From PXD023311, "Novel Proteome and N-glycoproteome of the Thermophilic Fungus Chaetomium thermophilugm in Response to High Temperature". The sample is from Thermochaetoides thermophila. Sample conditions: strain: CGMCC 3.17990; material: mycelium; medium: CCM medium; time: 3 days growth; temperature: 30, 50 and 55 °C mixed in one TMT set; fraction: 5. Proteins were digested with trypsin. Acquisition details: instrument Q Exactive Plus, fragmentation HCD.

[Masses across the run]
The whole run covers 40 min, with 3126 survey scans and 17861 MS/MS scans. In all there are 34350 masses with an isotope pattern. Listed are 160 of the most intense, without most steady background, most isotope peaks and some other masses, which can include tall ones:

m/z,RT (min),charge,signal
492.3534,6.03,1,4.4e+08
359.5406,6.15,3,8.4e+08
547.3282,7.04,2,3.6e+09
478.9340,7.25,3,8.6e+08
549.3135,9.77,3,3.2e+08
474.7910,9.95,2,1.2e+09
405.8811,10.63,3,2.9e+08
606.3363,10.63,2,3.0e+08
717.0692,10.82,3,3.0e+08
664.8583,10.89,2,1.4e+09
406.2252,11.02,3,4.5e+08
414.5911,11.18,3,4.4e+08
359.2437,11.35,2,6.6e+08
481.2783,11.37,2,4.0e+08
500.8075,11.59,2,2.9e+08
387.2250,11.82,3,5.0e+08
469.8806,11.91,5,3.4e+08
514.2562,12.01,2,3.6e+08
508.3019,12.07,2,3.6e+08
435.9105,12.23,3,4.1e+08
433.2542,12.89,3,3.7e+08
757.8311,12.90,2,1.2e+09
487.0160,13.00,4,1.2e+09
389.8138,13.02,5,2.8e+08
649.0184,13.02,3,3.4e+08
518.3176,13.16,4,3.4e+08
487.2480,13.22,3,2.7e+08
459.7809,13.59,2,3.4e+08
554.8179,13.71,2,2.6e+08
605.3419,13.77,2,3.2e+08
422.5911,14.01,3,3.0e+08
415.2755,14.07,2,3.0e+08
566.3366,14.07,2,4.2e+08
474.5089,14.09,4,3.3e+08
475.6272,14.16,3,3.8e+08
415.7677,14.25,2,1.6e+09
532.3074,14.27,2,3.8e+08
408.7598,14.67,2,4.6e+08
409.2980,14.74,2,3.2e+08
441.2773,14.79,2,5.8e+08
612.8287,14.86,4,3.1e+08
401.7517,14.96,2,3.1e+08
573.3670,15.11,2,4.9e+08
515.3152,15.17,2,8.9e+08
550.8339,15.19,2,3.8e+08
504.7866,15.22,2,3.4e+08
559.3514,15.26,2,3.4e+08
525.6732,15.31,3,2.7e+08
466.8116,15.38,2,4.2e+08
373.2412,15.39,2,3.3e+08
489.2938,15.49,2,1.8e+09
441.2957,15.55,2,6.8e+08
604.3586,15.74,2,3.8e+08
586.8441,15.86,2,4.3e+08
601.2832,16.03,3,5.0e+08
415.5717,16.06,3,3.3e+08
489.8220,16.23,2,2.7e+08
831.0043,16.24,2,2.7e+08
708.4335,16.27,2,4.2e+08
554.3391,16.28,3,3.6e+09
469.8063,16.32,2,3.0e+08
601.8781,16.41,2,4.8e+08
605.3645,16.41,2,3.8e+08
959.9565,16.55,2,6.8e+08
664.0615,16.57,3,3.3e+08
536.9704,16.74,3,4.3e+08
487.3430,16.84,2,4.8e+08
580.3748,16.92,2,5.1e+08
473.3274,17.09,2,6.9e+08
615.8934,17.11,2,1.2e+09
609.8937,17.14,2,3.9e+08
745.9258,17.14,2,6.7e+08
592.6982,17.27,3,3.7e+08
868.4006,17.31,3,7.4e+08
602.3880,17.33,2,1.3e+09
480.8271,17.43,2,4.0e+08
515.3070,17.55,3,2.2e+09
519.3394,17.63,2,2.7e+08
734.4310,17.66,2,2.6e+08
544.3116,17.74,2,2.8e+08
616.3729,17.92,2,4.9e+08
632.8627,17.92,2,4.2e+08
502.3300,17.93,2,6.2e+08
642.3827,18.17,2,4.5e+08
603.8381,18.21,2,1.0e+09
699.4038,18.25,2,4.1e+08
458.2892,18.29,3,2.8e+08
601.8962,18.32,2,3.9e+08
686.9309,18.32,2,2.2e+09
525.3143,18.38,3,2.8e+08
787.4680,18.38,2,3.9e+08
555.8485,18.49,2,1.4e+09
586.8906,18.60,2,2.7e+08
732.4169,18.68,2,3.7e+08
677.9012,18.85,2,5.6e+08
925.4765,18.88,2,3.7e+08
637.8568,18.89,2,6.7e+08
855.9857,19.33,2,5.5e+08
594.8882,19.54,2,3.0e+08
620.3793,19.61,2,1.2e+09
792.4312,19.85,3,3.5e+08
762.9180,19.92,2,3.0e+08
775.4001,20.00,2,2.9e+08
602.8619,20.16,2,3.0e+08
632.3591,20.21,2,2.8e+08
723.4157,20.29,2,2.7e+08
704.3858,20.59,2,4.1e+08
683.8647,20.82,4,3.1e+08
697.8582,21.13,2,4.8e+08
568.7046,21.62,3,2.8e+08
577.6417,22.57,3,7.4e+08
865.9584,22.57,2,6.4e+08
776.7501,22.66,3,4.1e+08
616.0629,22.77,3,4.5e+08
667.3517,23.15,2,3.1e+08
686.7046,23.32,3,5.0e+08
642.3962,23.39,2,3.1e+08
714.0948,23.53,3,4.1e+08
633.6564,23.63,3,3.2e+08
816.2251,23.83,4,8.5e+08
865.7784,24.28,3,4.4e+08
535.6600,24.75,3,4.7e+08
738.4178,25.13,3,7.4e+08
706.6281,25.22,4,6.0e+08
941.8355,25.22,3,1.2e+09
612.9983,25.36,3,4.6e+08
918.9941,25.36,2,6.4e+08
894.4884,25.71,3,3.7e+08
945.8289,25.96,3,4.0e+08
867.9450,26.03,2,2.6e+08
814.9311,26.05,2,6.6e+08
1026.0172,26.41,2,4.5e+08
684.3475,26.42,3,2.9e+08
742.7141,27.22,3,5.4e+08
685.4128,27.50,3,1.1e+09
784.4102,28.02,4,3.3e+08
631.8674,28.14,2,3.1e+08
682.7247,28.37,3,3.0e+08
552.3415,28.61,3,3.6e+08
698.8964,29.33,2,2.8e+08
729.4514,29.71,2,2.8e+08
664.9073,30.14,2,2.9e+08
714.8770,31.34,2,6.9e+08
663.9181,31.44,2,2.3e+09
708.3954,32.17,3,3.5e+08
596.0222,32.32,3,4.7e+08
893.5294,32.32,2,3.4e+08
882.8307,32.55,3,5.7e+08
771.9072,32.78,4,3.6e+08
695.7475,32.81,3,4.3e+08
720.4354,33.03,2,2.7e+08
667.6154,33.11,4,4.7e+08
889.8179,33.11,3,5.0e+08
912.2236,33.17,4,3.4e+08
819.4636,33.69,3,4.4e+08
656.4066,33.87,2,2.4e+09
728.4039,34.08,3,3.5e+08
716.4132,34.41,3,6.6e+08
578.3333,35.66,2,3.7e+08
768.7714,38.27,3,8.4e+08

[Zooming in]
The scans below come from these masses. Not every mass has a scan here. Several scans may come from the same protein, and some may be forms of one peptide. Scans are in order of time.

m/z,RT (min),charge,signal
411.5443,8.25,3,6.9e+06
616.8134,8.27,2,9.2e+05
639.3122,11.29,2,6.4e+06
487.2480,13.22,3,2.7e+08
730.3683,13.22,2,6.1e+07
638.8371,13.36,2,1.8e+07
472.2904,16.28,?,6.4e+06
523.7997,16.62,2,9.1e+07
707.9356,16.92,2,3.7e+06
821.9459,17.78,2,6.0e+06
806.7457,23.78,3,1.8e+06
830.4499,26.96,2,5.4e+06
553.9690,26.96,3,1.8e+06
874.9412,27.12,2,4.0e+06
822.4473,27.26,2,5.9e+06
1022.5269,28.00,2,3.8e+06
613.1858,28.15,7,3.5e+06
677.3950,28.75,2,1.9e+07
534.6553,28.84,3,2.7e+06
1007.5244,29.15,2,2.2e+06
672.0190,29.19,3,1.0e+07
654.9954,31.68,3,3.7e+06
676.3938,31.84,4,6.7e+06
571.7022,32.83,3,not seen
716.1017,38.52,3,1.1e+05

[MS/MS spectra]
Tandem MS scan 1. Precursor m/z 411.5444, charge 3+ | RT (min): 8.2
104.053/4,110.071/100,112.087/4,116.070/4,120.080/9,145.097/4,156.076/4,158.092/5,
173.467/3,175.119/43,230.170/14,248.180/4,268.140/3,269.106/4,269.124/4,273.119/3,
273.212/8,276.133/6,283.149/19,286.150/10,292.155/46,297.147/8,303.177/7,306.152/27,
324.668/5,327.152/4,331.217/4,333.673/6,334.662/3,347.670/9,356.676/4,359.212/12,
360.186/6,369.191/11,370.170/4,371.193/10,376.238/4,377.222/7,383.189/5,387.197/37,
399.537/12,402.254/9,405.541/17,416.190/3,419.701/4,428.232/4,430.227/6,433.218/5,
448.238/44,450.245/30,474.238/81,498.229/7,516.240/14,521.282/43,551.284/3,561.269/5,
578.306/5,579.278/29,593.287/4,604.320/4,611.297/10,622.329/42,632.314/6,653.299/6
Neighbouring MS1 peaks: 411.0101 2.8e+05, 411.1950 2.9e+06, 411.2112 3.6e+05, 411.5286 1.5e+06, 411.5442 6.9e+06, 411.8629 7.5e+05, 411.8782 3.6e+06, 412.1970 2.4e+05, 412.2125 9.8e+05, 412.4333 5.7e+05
Marked peaks:
m/z 110.071: H immonium
m/z 112.087: R-NH3 immonium
m/z 120.080: F immonium
m/z 158.092: y1-NH3
m/z 175.119: y1
m/z 230.170: cleaved tag
m/z 276.133: internal FQ
m/z 286.150: y2-NH3
m/z 297.147: b3-H2O²⁺
m/z 303.177: y2
m/z 306.152: b3²⁺
m/z 331.217: a1
m/z 347.670: b4-H2O²⁺
m/z 356.676: b4²⁺
m/z 359.212: b1
m/z 371.193: y6-H2O²⁺
m/z 383.189: b5-H2O²⁺
m/z 405.541: precursor-H2O³⁺
m/z 433.218: y3-NH3
m/z 450.245: y3
m/z 474.238: b2
m/z 521.282: y4
m/z 593.287: b3-H2O
m/z 604.320: y5-H2O
m/z 611.297: b3
m/z 622.329: y5
Candidate peptides: {"[+229.1629]-EN[+0.9840]HTAFQR": "99%"}

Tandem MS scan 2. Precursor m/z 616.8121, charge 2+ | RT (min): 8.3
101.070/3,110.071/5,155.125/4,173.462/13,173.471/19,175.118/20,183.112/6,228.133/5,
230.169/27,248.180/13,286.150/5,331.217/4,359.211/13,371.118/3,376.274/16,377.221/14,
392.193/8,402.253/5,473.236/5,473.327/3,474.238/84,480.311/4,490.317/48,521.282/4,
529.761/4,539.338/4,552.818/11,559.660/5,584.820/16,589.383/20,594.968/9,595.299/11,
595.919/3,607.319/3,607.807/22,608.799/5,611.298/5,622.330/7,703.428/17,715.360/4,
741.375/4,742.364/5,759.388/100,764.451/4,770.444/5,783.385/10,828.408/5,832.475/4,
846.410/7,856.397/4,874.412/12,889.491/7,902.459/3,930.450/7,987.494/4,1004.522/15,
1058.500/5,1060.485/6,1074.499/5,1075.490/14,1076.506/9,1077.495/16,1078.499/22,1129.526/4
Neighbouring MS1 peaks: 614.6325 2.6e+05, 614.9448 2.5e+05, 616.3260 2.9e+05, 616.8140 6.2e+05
Same neutral mass as scan 1, in a different charge state and at about the same time. Recurring here: scan 1's b1, b2, b3, y1, y4 and y5.
Marked peaks:
m/z 101.070: Q immonium
m/z 110.071: H immonium
m/z 175.118: y1
m/z 230.169: cleaved tag
m/z 286.150: y2-NH3
m/z 331.217: a1
m/z 359.211: b1
m/z 392.193: b5²⁺
m/z 474.238: b2
m/z 521.282: y4
m/z 529.761: b7²⁺
m/z 607.807: precursor-H2O²⁺
m/z 611.298: b3
m/z 622.330: y5
m/z 741.375: y6-H2O
m/z 742.364: y6-NH3
m/z 759.388: y6
m/z 783.385: b5
m/z 856.397: y7-H2O
m/z 874.412: y7
m/z 902.459: a6
m/z 930.450: b6
m/z 1058.500: b7
Candidate peptides: {"[+229.1629]-EN[+0.9840]HTAFQR": "99%"}

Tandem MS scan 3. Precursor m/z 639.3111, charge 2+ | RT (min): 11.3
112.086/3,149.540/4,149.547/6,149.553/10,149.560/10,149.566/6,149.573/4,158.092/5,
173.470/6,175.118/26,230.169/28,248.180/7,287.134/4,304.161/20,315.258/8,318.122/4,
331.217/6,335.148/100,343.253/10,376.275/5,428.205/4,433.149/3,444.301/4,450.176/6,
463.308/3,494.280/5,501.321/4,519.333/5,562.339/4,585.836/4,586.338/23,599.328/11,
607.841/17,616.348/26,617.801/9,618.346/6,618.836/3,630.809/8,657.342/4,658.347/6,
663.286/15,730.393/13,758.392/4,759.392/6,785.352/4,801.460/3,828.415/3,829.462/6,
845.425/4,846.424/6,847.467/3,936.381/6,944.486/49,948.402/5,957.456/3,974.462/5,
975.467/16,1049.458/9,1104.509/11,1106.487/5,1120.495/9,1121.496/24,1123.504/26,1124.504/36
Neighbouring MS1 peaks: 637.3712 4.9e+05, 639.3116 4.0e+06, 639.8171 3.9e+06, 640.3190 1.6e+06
Marked peaks:
m/z 112.086: R-NH3 immonium
m/z 158.092: y1-NH3
m/z 175.118: y1
m/z 230.169: cleaved tag
m/z 287.134: y2-NH3
m/z 304.161: y2
m/z 331.217: b1
m/z 494.280: b2
m/z 657.342: b3
m/z 730.393: a4
m/z 758.392: b4
m/z 845.425: b5
m/z 974.462: b6
Candidate peptides: {"[+229.1629]-TYYTSEER": "90%"}

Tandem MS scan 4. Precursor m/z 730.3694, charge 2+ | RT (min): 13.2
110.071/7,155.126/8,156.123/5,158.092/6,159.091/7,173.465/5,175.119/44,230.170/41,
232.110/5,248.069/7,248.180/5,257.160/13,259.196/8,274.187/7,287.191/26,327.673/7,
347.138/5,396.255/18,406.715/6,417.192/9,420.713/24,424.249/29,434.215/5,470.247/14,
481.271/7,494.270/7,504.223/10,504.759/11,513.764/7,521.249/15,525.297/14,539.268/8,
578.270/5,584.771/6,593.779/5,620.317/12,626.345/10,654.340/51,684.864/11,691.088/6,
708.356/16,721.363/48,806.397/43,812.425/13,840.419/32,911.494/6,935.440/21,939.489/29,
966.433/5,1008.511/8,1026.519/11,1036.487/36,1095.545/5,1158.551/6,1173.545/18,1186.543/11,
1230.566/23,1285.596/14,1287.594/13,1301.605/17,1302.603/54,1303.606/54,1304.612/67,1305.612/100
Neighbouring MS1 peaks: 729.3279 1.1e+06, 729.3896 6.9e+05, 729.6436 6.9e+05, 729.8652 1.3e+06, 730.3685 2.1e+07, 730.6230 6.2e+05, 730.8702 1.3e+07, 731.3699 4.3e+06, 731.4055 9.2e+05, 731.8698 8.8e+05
Marked peaks:
m/z 110.071: H immonium
m/z 158.092: y1-NH3
m/z 159.091: W immonium
m/z 175.119: y1
m/z 230.170: cleaved tag
m/z 248.069: internal SC[+57.0215]
m/z 257.160: y2-NH3
m/z 259.196: a1
m/z 274.187: y2
m/z 287.191: b1
m/z 347.138: internal VSC[+57.0215]
m/z 396.255: a2
m/z 417.192: y3-NH3
m/z 420.713: b5²⁺
m/z 424.249: b2
m/z 434.215: y3
m/z 470.247: b6²⁺
m/z 504.223: y4-NH3
m/z 504.759: b7-H2O²⁺
m/z 513.764: b7²⁺
m/z 521.249: y4
m/z 525.297: b3
m/z 578.270: y9-H2O²⁺
m/z 584.771: b8-H2O²⁺
m/z 593.779: b8²⁺
m/z 620.317: y5
m/z 626.345: a4
m/z 654.340: b4
m/z 721.363: precursor-H2O²⁺
m/z 806.397: y6
m/z 812.425: a5
m/z 840.419: b5
m/z 911.494: a6
m/z 935.440: y7
m/z 939.489: b6
m/z 1008.511: b7-H2O
m/z 1026.519: b7
m/z 1036.487: y8
m/z 1158.551: a8
m/z 1173.545: y9
m/z 1186.543: b8
Candidate peptides: {"[+229.1629]-GHTEWVSC[+57.0215]VR": "99%"}

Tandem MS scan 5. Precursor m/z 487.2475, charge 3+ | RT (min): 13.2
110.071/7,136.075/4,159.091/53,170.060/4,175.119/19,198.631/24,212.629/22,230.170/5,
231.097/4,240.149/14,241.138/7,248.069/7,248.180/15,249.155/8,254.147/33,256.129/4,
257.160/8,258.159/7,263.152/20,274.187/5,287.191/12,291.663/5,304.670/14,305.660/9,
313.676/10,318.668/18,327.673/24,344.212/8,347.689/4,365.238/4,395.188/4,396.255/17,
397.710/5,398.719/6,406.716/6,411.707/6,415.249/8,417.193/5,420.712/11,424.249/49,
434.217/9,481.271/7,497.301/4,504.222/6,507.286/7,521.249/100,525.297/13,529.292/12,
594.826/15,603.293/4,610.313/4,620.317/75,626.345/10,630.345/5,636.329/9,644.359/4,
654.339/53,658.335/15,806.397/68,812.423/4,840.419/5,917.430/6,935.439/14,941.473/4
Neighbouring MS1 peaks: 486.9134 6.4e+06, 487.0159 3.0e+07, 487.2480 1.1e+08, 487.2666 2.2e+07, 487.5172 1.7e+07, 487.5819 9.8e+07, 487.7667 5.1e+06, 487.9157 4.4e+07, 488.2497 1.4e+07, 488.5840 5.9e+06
The same neutral mass as scan 4, at another charge and at about the same time. Recurring here: scan 4's b5²⁺, y1, y2, y3, y4, y5, y6 and y7.
Marked peaks:
m/z 110.071: H immonium
m/z 159.091: W immonium
m/z 175.119: y1
m/z 212.629: b2²⁺
m/z 230.170: cleaved tag
m/z 231.097: internal TE
m/z 248.069: internal SC[+57.0215]
m/z 254.147: b3-H2O²⁺
m/z 257.160: y2-NH3
m/z 263.152: b3²⁺
m/z 274.187: y2
m/z 287.191: b1
m/z 318.668: b4-H2O²⁺
m/z 327.673: b4²⁺
m/z 395.188: y6-NH3²⁺
m/z 396.255: a2
m/z 411.707: b5-H2O²⁺
m/z 417.193: y3-NH3
m/z 420.712: b5²⁺
m/z 424.249: b2
m/z 434.217: y3
m/z 497.301: a3
m/z 504.222: y4-NH3
m/z 507.286: b3-H2O
m/z 521.249: y4
m/z 525.297: b3
m/z 603.293: y5-NH3
m/z 620.317: y5
m/z 626.345: a4
m/z 636.329: b4-H2O
m/z 654.339: b4
m/z 806.397: y6
m/z 812.423: a5
m/z 840.419: b5
m/z 917.430: y7-H2O
m/z 935.439: y7
Candidate peptides: {"[+229.1629]-GHTEWVSC[+57.0215]VR": "99%"}

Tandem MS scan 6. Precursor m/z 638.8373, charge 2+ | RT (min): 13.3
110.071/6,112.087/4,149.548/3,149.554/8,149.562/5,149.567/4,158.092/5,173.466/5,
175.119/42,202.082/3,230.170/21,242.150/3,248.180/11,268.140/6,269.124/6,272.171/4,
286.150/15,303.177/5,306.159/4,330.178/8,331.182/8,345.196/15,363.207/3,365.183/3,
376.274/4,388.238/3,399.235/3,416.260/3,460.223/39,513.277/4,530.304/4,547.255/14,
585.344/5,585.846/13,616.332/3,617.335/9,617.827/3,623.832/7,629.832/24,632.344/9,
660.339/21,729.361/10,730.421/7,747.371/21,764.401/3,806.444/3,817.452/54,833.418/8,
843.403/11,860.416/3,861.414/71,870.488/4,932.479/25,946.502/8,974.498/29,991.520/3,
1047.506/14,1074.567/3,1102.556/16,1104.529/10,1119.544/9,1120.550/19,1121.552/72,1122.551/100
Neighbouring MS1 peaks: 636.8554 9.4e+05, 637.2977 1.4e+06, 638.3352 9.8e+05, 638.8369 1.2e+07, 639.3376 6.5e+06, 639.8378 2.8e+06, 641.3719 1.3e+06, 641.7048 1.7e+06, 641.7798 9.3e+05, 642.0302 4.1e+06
Marked peaks:
m/z 112.087: R-NH3 immonium
m/z 158.092: y1-NH3
m/z 175.119: y1
m/z 202.082: internal SN
m/z 230.170: cleaved tag
m/z 242.150: internal IQ
m/z 286.150: y2-NH3
m/z 303.177: y2
m/z 345.196: b1
m/z 399.235: y3-NH3
m/z 416.260: y3
m/z 460.223: b2
m/z 513.277: y4-NH3
m/z 530.304: y4
m/z 547.255: b3
m/z 617.335: y5
m/z 629.832: precursor-H2O²⁺
m/z 632.344: a4
m/z 660.339: b4
m/z 729.361: b5-H2O
m/z 730.421: y6
m/z 747.371: b5
m/z 817.452: y7
m/z 833.418: a6
m/z 843.403: b6-H2O
m/z 861.414: b6
m/z 932.479: y8
m/z 946.502: a7
m/z 974.498: b7
m/z 1074.567: a8
m/z 1102.556: b8
Candidate peptides: {"[+229.1629]-DDSLSNIQR": "99%"}

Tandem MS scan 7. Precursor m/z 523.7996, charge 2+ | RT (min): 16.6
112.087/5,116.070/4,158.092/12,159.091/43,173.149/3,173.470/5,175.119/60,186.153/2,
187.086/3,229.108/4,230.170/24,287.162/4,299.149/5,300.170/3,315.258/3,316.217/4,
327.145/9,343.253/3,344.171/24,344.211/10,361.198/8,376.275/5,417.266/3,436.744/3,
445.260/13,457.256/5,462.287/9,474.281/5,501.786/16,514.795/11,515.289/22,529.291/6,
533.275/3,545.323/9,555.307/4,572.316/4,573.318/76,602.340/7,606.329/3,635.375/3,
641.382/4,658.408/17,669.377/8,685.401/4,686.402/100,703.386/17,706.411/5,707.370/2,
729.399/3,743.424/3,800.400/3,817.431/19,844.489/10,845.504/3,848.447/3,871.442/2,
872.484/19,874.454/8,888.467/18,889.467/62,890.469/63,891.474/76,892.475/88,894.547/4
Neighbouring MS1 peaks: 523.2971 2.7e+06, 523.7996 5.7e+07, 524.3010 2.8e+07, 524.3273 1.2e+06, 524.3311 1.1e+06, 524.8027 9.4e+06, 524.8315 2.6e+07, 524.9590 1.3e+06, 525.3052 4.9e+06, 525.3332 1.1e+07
Marked peaks: no assignments
Candidate peptides: unknown

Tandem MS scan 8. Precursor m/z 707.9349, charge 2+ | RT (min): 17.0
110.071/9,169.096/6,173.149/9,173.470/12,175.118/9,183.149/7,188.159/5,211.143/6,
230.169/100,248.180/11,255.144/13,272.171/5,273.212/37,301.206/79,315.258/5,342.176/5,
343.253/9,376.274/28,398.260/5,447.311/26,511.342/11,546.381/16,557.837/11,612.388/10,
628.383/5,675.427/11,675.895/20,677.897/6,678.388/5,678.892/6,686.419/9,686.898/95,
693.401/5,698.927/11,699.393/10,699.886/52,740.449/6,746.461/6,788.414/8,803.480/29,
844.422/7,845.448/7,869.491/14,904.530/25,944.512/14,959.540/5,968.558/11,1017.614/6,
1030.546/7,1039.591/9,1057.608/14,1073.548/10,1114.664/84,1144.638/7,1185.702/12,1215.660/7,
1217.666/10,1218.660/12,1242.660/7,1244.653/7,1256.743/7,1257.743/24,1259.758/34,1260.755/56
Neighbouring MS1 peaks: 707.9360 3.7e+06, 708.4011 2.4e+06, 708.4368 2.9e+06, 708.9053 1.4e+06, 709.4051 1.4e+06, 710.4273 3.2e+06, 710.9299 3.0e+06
Marked peaks:
m/z 230.169: cleaved tag
m/z 273.212: a1
m/z 301.206: b1
m/z 376.274: y1
m/z 398.260: b2
m/z 447.311: y2
m/z 511.342: b3
m/z 546.381: y3
m/z 557.837: y9²⁺
m/z 612.388: b4
m/z 675.427: y4
m/z 698.927: precursor-H2O²⁺
m/z 740.449: b6
m/z 746.461: y5
m/z 803.480: y6
m/z 869.491: b7
m/z 904.530: y7
m/z 968.558: b8
m/z 1017.614: y8
m/z 1039.591: b9
m/z 1114.664: y9
Candidate peptides: {"[+229.1629]-APLTGAEVAK[+229.1629]": "99%"}

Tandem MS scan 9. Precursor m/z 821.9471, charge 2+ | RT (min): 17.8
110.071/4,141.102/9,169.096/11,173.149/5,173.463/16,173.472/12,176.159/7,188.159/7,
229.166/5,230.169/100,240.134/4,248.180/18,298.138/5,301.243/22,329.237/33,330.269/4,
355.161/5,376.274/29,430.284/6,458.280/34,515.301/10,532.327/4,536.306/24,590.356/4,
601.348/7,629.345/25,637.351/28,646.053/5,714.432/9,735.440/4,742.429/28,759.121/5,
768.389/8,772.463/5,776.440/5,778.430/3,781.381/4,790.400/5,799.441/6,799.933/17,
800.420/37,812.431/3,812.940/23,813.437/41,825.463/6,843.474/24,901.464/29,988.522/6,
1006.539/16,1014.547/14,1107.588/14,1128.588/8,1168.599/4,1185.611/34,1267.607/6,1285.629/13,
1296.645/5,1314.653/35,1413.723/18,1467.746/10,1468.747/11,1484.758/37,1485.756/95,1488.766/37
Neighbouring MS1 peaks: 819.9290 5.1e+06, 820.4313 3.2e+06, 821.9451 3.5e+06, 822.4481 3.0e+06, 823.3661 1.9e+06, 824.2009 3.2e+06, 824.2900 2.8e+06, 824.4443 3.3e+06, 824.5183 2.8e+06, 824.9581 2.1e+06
Marked peaks:
m/z 230.169: cleaved tag
m/z 301.243: a1
m/z 329.237: b1
m/z 376.274: y1
m/z 430.284: a2
m/z 458.280: b2
m/z 515.301: b3
m/z 536.306: y2
m/z 601.348: a4
m/z 629.345: b4
m/z 637.351: y3
m/z 714.432: a5
m/z 742.429: b5
m/z 800.420: y4
m/z 812.940: precursor-H2O²⁺
m/z 813.437: precursor-NH3²⁺
m/z 825.463: b6-H2O
m/z 843.474: b6
m/z 901.464: y5
m/z 988.522: b7-H2O
m/z 1006.539: b7
m/z 1014.547: y6
m/z 1107.588: b8
m/z 1128.588: y7
m/z 1185.611: y8
m/z 1267.607: b9
m/z 1296.645: y9-H2O
m/z 1314.653: y9
Candidate peptides: {"[+229.1629]-VEGNLTYTC[+57.0215]K[+229.1629]": "99%"}

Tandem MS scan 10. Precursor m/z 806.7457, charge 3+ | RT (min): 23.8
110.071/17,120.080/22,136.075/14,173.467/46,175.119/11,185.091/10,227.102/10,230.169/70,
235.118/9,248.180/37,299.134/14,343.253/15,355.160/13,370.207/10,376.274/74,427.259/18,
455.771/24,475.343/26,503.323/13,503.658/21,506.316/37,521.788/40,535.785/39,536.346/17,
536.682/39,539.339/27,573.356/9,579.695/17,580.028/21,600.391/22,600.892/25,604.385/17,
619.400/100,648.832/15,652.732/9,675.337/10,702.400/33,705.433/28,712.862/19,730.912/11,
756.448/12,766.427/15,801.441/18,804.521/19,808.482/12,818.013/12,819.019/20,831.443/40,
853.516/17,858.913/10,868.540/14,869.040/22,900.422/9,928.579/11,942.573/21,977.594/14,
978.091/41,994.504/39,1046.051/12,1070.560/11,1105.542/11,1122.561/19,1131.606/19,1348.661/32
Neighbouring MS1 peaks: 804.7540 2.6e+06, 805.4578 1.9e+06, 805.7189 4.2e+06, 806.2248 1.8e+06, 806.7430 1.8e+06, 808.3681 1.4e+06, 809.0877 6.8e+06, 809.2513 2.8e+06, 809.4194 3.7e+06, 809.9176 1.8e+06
Marked peaks:
m/z 110.071: H immonium
m/z 136.075: Y immonium
m/z 227.102: internal PE
m/z 230.169: cleaved tag
m/z 235.118: internal PH
m/z 343.253: b1
m/z 355.160: internal PEQ
m/z 376.274: y1
m/z 427.259: b5²⁺
m/z 455.771: b6²⁺
m/z 506.316: b2
m/z 535.785: b7²⁺
m/z 539.339: y2
m/z 619.400: b3
m/z 648.832: b9²⁺
m/z 702.400: y3
m/z 712.862: b10²⁺
m/z 831.443: y4
m/z 853.516: b5
m/z 858.913: b12²⁺
m/z 900.422: y12²⁺
m/z 994.504: y5
m/z 1070.560: b7
m/z 1105.542: y6-NH3
m/z 1122.561: y6
m/z 1348.661: y8
Candidate peptides: {"[+229.1629]-IYIPHGC[+57.0215]PEQYEYYK[+229.1629]": "99%"}

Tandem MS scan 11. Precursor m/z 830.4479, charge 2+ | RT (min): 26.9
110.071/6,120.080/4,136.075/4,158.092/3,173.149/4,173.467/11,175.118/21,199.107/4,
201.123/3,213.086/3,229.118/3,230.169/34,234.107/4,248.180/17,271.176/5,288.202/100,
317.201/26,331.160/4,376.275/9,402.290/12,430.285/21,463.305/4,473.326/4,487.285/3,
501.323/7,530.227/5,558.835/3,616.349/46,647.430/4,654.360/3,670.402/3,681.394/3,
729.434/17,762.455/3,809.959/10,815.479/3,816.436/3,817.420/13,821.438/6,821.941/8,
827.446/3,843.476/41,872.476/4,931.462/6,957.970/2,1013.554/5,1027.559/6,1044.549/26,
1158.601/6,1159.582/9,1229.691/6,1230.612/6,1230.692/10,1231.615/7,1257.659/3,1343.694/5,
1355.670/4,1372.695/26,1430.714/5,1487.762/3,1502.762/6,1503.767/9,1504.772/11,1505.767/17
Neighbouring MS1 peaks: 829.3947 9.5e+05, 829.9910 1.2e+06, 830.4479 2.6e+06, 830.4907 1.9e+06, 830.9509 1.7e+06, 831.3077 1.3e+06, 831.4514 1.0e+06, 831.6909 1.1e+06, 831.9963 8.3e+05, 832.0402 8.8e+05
Marked peaks:
m/z 158.092: y1-NH3
m/z 175.118: y1
m/z 201.123: internal DL-CO
m/z 229.118: internal DL
m/z 230.169: cleaved tag
m/z 271.176: y2-NH3
m/z 288.202: y2
m/z 317.201: b1
m/z 402.290: a2
m/z 430.285: b2
m/z 473.326: a3
m/z 501.323: b3
m/z 530.227: internal PSMVD
m/z 616.349: b4
m/z 729.434: b5
m/z 815.479: a6
m/z 817.420: y7
m/z 821.438: precursor-H2O²⁺
m/z 821.941: precursor-NH3²⁺
m/z 843.476: b6
m/z 931.462: y8
m/z 1027.559: b8
m/z 1044.549: y9
m/z 1158.601: b9
m/z 1159.582: y10
m/z 1230.612: y11
m/z 1231.615: y11+i
m/z 1257.659: b10
m/z 1343.694: y12
m/z 1355.670: b11-NH3
m/z 1372.695: b11
Candidate peptides: {"[+229.1629]-SIADLNPSMVDIR": "99%"}

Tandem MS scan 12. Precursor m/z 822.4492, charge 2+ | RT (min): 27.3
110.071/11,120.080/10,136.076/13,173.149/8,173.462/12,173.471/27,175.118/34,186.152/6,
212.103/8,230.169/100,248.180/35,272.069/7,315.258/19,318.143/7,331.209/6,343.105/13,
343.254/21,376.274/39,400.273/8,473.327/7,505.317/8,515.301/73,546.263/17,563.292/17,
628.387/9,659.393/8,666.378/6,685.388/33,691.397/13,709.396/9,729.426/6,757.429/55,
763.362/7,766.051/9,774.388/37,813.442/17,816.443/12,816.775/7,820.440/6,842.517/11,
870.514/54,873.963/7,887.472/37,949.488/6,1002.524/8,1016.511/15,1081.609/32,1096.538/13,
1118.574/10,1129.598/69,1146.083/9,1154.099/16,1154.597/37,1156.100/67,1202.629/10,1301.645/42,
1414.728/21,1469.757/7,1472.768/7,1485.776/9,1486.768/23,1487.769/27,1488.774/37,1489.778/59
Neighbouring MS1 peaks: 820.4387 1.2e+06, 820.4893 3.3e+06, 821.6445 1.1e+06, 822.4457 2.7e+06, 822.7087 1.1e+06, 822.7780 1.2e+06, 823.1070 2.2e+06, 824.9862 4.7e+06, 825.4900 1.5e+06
Marked peaks:
m/z 136.076: Y immonium
m/z 175.118: y1
m/z 212.103: internal PN
m/z 230.169: cleaved tag
m/z 315.258: a1
m/z 318.143: internal PGY
m/z 343.254: b1
m/z 400.273: b2
m/z 515.301: b3
m/z 546.263: y5-NH3
m/z 563.292: y5
m/z 628.387: b4
m/z 757.429: b5
m/z 774.388: y7
m/z 813.442: precursor-H2O²⁺
m/z 842.517: a6
m/z 870.514: b6
m/z 887.472: y8
m/z 1016.511: y9
m/z 1081.609: b8
m/z 1129.598: y10
m/z 1301.645: y12
Candidate peptides: {"[+229.1629]-LGDLELPNPGYAR": "99%"}

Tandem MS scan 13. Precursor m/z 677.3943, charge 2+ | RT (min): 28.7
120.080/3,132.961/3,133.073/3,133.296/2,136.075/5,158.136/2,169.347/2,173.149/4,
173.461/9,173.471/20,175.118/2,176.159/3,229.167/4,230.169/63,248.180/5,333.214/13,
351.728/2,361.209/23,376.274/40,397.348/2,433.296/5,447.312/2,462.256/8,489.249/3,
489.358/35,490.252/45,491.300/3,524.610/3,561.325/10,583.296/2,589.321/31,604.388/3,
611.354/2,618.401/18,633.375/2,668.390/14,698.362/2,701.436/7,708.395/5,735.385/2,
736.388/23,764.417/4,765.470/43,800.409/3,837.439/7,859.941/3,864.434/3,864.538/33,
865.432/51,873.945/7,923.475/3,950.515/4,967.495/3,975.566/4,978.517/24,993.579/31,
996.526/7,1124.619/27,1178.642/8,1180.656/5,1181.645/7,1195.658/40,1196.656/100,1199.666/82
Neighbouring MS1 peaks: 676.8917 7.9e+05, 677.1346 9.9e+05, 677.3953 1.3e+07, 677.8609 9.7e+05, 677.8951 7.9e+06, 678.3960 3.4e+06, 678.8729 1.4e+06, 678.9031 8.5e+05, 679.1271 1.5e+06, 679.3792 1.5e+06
Marked peaks:
m/z 120.080: F immonium
m/z 230.169: cleaved tag
m/z 333.214: a1
m/z 361.209: b1
m/z 376.274: y1
m/z 462.256: a2
m/z 489.358: y2
m/z 490.252: b2
m/z 561.325: a3
m/z 589.321: b3
m/z 618.401: y3
m/z 668.390: precursor-H2O²⁺
m/z 708.395: a4
m/z 736.388: b4
m/z 765.470: y4
m/z 837.439: a5
m/z 864.538: y5
m/z 865.432: b5
m/z 950.515: a6
m/z 975.566: y6-H2O
m/z 978.517: b6
m/z 993.579: y6
Candidate peptides: {"[+229.1629]-MEVFELK[+229.1629]": "99%"}

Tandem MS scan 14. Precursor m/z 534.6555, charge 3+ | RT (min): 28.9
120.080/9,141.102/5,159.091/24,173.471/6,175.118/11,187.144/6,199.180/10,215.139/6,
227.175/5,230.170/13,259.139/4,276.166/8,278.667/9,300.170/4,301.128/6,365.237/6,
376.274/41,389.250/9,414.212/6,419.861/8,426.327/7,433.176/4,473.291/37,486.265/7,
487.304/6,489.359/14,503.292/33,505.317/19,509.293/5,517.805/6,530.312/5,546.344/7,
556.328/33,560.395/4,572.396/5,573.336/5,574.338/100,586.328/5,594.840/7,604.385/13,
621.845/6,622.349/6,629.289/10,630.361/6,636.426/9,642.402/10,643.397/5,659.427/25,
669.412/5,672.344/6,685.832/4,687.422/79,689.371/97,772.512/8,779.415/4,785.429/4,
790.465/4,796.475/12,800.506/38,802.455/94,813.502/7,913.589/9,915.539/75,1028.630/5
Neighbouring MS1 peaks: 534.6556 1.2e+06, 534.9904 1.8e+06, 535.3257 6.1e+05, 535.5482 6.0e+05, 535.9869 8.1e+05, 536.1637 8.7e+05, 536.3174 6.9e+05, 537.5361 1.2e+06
Marked peaks:
m/z 159.091: W immonium
m/z 175.118: y1
m/z 187.144: internal TL-CO
m/z 199.180: internal LI-CO
m/z 215.139: internal TL
m/z 227.175: internal LI
m/z 230.170: cleaved tag
m/z 259.139: y2-NH3
m/z 276.166: y2
m/z 278.667: b3-H2O²⁺
m/z 300.170: internal IW
m/z 301.128: internal WN
m/z 389.250: y3
m/z 414.212: internal IWN
m/z 473.291: b2
m/z 486.265: y4-NH3
m/z 503.292: y4
m/z 546.344: a3
m/z 556.328: b3-H2O
m/z 572.396: internal K[+229.1629]TL
m/z 574.338: b3
m/z 659.427: a4
m/z 669.412: b4-H2O
m/z 672.344: y5-NH3
m/z 687.422: b4
m/z 689.371: y5
m/z 772.512: a5
m/z 785.429: y6-NH3
m/z 800.506: b5
m/z 802.455: y6
m/z 913.589: b6
m/z 915.539: y7
m/z 1028.630: y8
Candidate peptides: {"DK[+229.1629]TLIIWNLTR": "99%"}

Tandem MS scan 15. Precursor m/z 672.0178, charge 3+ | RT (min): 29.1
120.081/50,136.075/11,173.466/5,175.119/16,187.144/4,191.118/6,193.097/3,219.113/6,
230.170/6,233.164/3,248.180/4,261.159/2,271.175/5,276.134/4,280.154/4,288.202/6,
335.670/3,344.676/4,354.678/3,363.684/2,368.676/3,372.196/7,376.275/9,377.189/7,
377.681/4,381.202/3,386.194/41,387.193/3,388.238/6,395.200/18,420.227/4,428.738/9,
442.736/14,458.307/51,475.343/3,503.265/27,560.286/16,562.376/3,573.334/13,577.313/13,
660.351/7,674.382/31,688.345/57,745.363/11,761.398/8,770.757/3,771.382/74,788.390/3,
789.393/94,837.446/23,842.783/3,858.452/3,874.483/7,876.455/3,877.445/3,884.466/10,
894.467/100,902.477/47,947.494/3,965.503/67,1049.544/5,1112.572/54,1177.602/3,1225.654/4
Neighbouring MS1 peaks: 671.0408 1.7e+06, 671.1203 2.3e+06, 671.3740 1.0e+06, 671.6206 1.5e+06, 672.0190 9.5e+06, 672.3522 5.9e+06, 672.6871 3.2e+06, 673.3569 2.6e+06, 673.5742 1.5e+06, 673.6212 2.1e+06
Marked peaks:
m/z 120.081: F immonium
m/z 136.075: Y immonium
m/z 175.119: y1
m/z 191.118: internal FA-CO
m/z 219.113: internal FA
m/z 230.170: cleaved tag
m/z 233.164: internal LF-CO
m/z 261.159: internal LF
m/z 271.175: y2-NH3
m/z 276.134: internal FAG
m/z 288.202: y2
m/z 388.238: b2
m/z 458.307: y4
m/z 503.265: b3
m/z 560.286: b4
m/z 573.334: y5
m/z 660.351: a5
m/z 674.382: y6
m/z 688.345: b5
m/z 761.398: a6
m/z 771.382: b6-H2O
m/z 789.393: b6
m/z 837.446: y7
m/z 874.483: a7
m/z 876.455: y8-H2O
m/z 877.445: y8-NH3
m/z 884.466: b7-H2O
m/z 894.467: y8
m/z 902.477: b7
m/z 947.494: y9-H2O
m/z 965.503: y9
m/z 1049.544: b8
m/z 1112.572: y10
m/z 1177.602: b10
m/z 1225.654: y11
Candidate peptides: {"[+229.1629]-SADGQTLFAGYTDGIIR": "99%"}

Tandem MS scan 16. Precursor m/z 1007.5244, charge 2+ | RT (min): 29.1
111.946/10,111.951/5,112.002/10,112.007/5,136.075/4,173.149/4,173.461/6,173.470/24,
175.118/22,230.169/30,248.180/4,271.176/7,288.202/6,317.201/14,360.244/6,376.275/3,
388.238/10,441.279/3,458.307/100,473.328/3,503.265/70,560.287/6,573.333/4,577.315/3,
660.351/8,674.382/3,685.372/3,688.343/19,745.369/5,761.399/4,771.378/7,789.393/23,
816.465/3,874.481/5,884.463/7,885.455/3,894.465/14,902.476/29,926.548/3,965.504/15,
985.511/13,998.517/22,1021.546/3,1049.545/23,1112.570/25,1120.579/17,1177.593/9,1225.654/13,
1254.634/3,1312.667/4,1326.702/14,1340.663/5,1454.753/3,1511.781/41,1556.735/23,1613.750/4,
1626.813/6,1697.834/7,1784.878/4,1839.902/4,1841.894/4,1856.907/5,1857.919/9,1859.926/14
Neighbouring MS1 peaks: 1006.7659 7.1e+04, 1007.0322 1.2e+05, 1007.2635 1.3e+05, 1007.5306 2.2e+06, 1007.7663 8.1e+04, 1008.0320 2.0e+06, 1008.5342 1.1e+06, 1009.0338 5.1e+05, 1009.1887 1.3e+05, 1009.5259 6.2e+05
Same neutral mass as scan 15, in a different charge state and at about the same time. Shared peaks include that scan's y2, y4, y5, y6, y8, y9, y10 and y11.
Marked peaks:
m/z 136.075: Y immonium
m/z 175.118: y1
m/z 230.169: cleaved tag
m/z 271.176: y2-NH3
m/z 288.202: y2
m/z 317.201: b1
m/z 360.244: a2
m/z 388.238: b2
m/z 441.279: y4-NH3
m/z 458.307: y4
m/z 503.265: b3
m/z 560.287: b4
m/z 573.333: y5
m/z 660.351: a5
m/z 674.382: y6
m/z 688.343: b5
m/z 761.399: a6
m/z 771.378: b6-H2O
m/z 789.393: b6
m/z 874.481: a7
m/z 884.463: b7-H2O
m/z 885.455: b7-NH3
m/z 894.465: y8
m/z 902.476: b7
m/z 965.504: y9
m/z 998.517: precursor-H2O²⁺
m/z 1021.546: a8
m/z 1049.545: b8
m/z 1112.570: y10
m/z 1120.579: b9
m/z 1177.593: b10
m/z 1225.654: y11
m/z 1312.667: a11
m/z 1326.702: y12
m/z 1340.663: b11
m/z 1454.753: y13
m/z 1511.781: y14
m/z 1556.735: b13
m/z 1613.750: b14
m/z 1626.813: y15
m/z 1697.834: y16
Candidate peptides: {"[+229.1629]-SADGQTLFAGYTDGIIR": "99%"}

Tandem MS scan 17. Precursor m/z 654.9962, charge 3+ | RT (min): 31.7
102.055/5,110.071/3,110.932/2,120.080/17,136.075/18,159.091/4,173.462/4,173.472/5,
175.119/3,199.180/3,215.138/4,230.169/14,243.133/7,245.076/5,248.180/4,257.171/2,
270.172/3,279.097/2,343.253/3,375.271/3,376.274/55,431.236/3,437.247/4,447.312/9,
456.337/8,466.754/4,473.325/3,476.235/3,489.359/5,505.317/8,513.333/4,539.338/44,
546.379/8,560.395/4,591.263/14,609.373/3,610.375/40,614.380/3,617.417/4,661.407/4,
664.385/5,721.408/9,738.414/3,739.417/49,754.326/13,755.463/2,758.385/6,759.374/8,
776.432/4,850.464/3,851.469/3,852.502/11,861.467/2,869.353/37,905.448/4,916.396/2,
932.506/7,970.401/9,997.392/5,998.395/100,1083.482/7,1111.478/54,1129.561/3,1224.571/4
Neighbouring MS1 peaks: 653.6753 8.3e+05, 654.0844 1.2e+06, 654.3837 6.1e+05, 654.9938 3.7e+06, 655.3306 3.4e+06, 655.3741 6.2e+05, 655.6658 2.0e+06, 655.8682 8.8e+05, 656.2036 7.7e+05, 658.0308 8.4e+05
Marked peaks:
m/z 102.055: E immonium
m/z 136.075: Y immonium
m/z 215.138: internal EL-CO
m/z 230.169: cleaved tag
m/z 243.133: internal EL
m/z 245.076: internal DE
m/z 270.172: y2²⁺
m/z 279.097: internal DY
m/z 376.274: y1
m/z 476.235: b2
m/z 539.338: y2
m/z 591.263: b3
m/z 610.375: y3
m/z 721.408: y4-H2O
m/z 739.417: y4
m/z 754.326: b4
m/z 852.502: y5
m/z 869.353: b5
m/z 970.401: a6
m/z 998.395: b6
m/z 1083.482: a7
m/z 1111.478: b7
m/z 1224.571: b8
Candidate peptides: {"[+229.1629]-MDDYDELIEAYK[+229.1629]": "99%"}

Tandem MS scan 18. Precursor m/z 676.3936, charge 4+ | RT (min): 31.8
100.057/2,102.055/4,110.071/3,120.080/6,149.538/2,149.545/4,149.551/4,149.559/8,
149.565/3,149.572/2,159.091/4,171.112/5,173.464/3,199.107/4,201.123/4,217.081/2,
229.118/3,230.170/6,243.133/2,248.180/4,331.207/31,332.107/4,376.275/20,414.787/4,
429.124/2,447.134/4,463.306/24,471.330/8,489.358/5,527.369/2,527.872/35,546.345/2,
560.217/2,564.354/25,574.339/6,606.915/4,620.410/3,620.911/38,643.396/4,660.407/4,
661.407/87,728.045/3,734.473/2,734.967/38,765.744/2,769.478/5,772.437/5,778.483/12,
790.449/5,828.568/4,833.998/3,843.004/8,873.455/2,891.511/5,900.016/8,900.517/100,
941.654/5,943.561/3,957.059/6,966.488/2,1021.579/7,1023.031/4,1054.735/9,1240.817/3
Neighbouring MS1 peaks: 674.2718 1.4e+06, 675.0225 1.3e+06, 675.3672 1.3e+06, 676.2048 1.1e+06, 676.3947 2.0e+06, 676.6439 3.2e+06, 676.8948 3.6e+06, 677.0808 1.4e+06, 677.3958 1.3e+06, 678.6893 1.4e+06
Marked peaks:
m/z 102.055: E immonium
m/z 159.091: W immonium
m/z 171.112: internal PT-CO
m/z 199.107: internal PT
m/z 201.123: internal ID-CO
m/z 217.081: internal SE
m/z 229.118: internal ID
m/z 230.170: cleaved tag
m/z 243.133: internal LE
m/z 331.207: y4²⁺
m/z 332.107: internal DSE
m/z 376.275: y1
m/z 414.787: b3²⁺
m/z 447.134: internal DSED
m/z 463.306: y2
m/z 471.330: b4²⁺
m/z 527.872: b5²⁺
m/z 546.345: y3-H2O
m/z 564.354: y3
m/z 620.911: b6²⁺
m/z 643.396: y4-H2O
m/z 661.407: y4
m/z 734.967: b8²⁺
m/z 769.478: b9-H2O²⁺
m/z 772.437: y5-H2O
m/z 778.483: b9²⁺
m/z 790.449: y5
m/z 828.568: b3
m/z 833.998: b10-H2O²⁺
m/z 843.004: b10²⁺
m/z 891.511: b11-H2O²⁺
m/z 900.517: b11²⁺
m/z 941.654: b4
m/z 957.059: b12²⁺
m/z 1021.579: b13²⁺
m/z 1054.735: b5
m/z 1240.817: b6
Candidate peptides: {"[+229.1629]-K[+229.1629]LQILWIDSEDLEPTSK[+229.1629]": "99%"}

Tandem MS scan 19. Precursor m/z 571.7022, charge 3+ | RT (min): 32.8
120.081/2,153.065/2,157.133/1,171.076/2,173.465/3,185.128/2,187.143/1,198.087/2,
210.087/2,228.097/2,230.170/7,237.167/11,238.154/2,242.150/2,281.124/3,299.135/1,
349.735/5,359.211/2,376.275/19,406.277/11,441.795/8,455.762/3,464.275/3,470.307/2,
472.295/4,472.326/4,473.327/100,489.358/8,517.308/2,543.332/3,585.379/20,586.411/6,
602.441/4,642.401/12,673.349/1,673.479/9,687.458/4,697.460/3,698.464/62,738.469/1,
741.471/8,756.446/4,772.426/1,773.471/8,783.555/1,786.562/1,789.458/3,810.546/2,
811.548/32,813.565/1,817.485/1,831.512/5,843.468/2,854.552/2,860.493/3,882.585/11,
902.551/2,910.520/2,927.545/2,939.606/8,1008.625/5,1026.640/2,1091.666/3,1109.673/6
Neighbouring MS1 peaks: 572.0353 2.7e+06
Marked peaks:
m/z 157.133: internal LA-CO
m/z 185.128: internal LA
m/z 230.170: cleaved tag
m/z 237.167: y2²⁺
m/z 242.150: internal LAG
m/z 359.211: b1
m/z 376.275: y1
m/z 472.295: b2
m/z 473.327: y2
m/z 585.379: b3
m/z 586.411: y3
m/z 687.458: y4
m/z 698.464: b4
m/z 783.555: a5
m/z 811.548: b5
m/z 831.512: y6
m/z 882.585: b6
m/z 902.551: y7
m/z 939.606: b7
m/z 1008.625: b8-H2O
m/z 1026.640: b8
m/z 1109.673: b9-H2O
Candidate peptides: {"[+229.1629]-EILLLAGSTLPK[+229.1629]": "99%"}

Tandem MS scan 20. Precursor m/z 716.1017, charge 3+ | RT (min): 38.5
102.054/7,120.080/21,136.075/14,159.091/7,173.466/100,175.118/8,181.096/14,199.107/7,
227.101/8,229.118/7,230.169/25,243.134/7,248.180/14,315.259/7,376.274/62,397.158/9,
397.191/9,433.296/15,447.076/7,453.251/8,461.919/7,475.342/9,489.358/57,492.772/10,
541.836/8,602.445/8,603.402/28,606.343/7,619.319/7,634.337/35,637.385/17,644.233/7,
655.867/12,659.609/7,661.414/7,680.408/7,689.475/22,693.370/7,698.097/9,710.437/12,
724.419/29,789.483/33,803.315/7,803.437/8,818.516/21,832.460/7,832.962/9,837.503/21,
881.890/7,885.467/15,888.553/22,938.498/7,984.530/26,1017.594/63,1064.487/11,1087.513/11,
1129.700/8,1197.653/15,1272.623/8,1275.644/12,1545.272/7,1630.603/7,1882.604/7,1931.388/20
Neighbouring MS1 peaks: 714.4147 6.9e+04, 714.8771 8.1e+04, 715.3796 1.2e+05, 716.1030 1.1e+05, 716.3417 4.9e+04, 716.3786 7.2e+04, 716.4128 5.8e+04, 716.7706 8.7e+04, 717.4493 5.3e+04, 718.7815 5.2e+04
Marked peaks:
m/z 102.054: E immonium
m/z 120.080: F immonium
m/z 159.091: W immonium
m/z 230.169: cleaved tag
m/z 376.274: y1
m/z 489.358: y2
m/z 602.445: y3
m/z 603.402: b3
m/z 689.475: y4
m/z 789.483: b4
m/z 818.516: y5
m/z 888.553: b5
m/z 1017.594: b6
m/z 1129.700: y8
Candidate peptides: {"[+229.1629]-FLIWVEPTLESLLK[+229.1629]": "99%"}

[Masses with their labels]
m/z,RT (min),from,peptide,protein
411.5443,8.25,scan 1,[+229.1629]-EN[+0.9840]HTAFQR,L-lactate dehydrogenase (cytochrome) (G0S561)
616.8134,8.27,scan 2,[+229.1629]-EN[+0.9840]HTAFQR,L-lactate dehydrogenase (cytochrome) (G0S561)
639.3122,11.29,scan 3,[+229.1629]-TYYTSEER,Trehalase (G0SE50)
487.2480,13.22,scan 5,[+229.1629]-GHTEWVSC[+57.0215]VR,Putative guanine nucleotide-binding protein (G0S9U0)
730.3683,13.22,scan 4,[+229.1629]-GHTEWVSC[+57.0215]VR,Putative guanine nucleotide-binding protein (G0S9U0)
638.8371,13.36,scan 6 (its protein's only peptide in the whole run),[+229.1629]-DDSLSNIQR,Reverse transcriptase domain-containing protein (G0S062) (rests on one peptide)
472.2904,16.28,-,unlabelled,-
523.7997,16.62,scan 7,unlabelled,-
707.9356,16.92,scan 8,[+229.1629]-APLTGAEVAK[+229.1629],L-lactate dehydrogenase (cytochrome) (G0S561)
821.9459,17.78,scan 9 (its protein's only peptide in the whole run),[+229.1629]-VEGNLTYTC[+57.0215]K[+229.1629],Eukaryotic translation initiation factor eIF1a-like protein (G0S7P5) (rests on one peptide)
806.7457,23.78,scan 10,[+229.1629]-IYIPHGC[+57.0215]PEQYEYYK[+229.1629],Trehalase (G0SE50)
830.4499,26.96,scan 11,[+229.1629]-SIADLNPSMVDIR,L-lactate dehydrogenase (cytochrome) (G0S561)
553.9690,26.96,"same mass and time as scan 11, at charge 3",[+229.1629]-SIADLNPSMVDIR,L-lactate dehydrogenase (cytochrome) (G0S561)
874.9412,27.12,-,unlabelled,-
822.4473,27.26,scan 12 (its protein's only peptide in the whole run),[+229.1629]-LGDLELPNPGYAR,Cytochrome b561 domain-containing protein (G0S6A6) (rests on one peptide)
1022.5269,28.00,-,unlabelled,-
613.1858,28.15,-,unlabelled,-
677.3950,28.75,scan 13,[+229.1629]-MEVFELK[+229.1629],CTP synthase (G0RXU2)
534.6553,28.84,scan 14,DK[+229.1629]TLIIWNLTR,Putative guanine nucleotide-binding protein (G0S9U0)
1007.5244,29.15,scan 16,[+229.1629]-SADGQTLFAGYTDGIIR,Putative guanine nucleotide-binding protein (G0S9U0)
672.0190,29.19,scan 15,[+229.1629]-SADGQTLFAGYTDGIIR,Putative guanine nucleotide-binding protein (G0S9U0)
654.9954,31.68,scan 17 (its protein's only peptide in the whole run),[+229.1629]-MDDYDELIEAYK[+229.1629],asparagine--tRNA ligase (G0SHG6) (rests on one peptide)
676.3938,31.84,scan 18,[+229.1629]-K[+229.1629]LQILWIDSEDLEPTSK[+229.1629],CTP synthase (G0RXU2)
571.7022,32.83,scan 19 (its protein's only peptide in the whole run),[+229.1629]-EILLLAGSTLPK[+229.1629],Pre-rRNA-processing protein RIX1 (G0S5R0) (rests on one peptide)
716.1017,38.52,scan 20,[+229.1629]-FLIWVEPTLESLLK[+229.1629],Trehalase (G0SE50)

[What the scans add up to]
- Scans 1, 2, 8 and 11: 3 peptides of L-lactate dehydrogenase (cytochrome) (CTHT_0032370, G0S561, Chaetomium thermophilum). These scans cover residues 2-11, 143-150 and 450-462 of its 498 residues.
- Scans 3, 10 and 20: 3 peptides of Trehalase (CTHT_0062430, G0SE50, Chaetomium thermophilum). These scans cover residues 41-48, 96-109 and 222-236 of its 756 residues.
- Scans 4, 5, 14, 15 and 16: 3 peptides of Putative guanine nucleotide-binding protein (CTHT_0047160, G0S9U0, Chaetomium thermophilum). These scans cover residues 37-47, 146-155 and 292-308 of its 316 residues.
- Scans 13 and 18: 2 peptides of CTP synthase (CTHT_0000390, G0RXU2, Chaetomium thermophilum). These scans cover residues 334-350 and 515-521 of its 580 residues.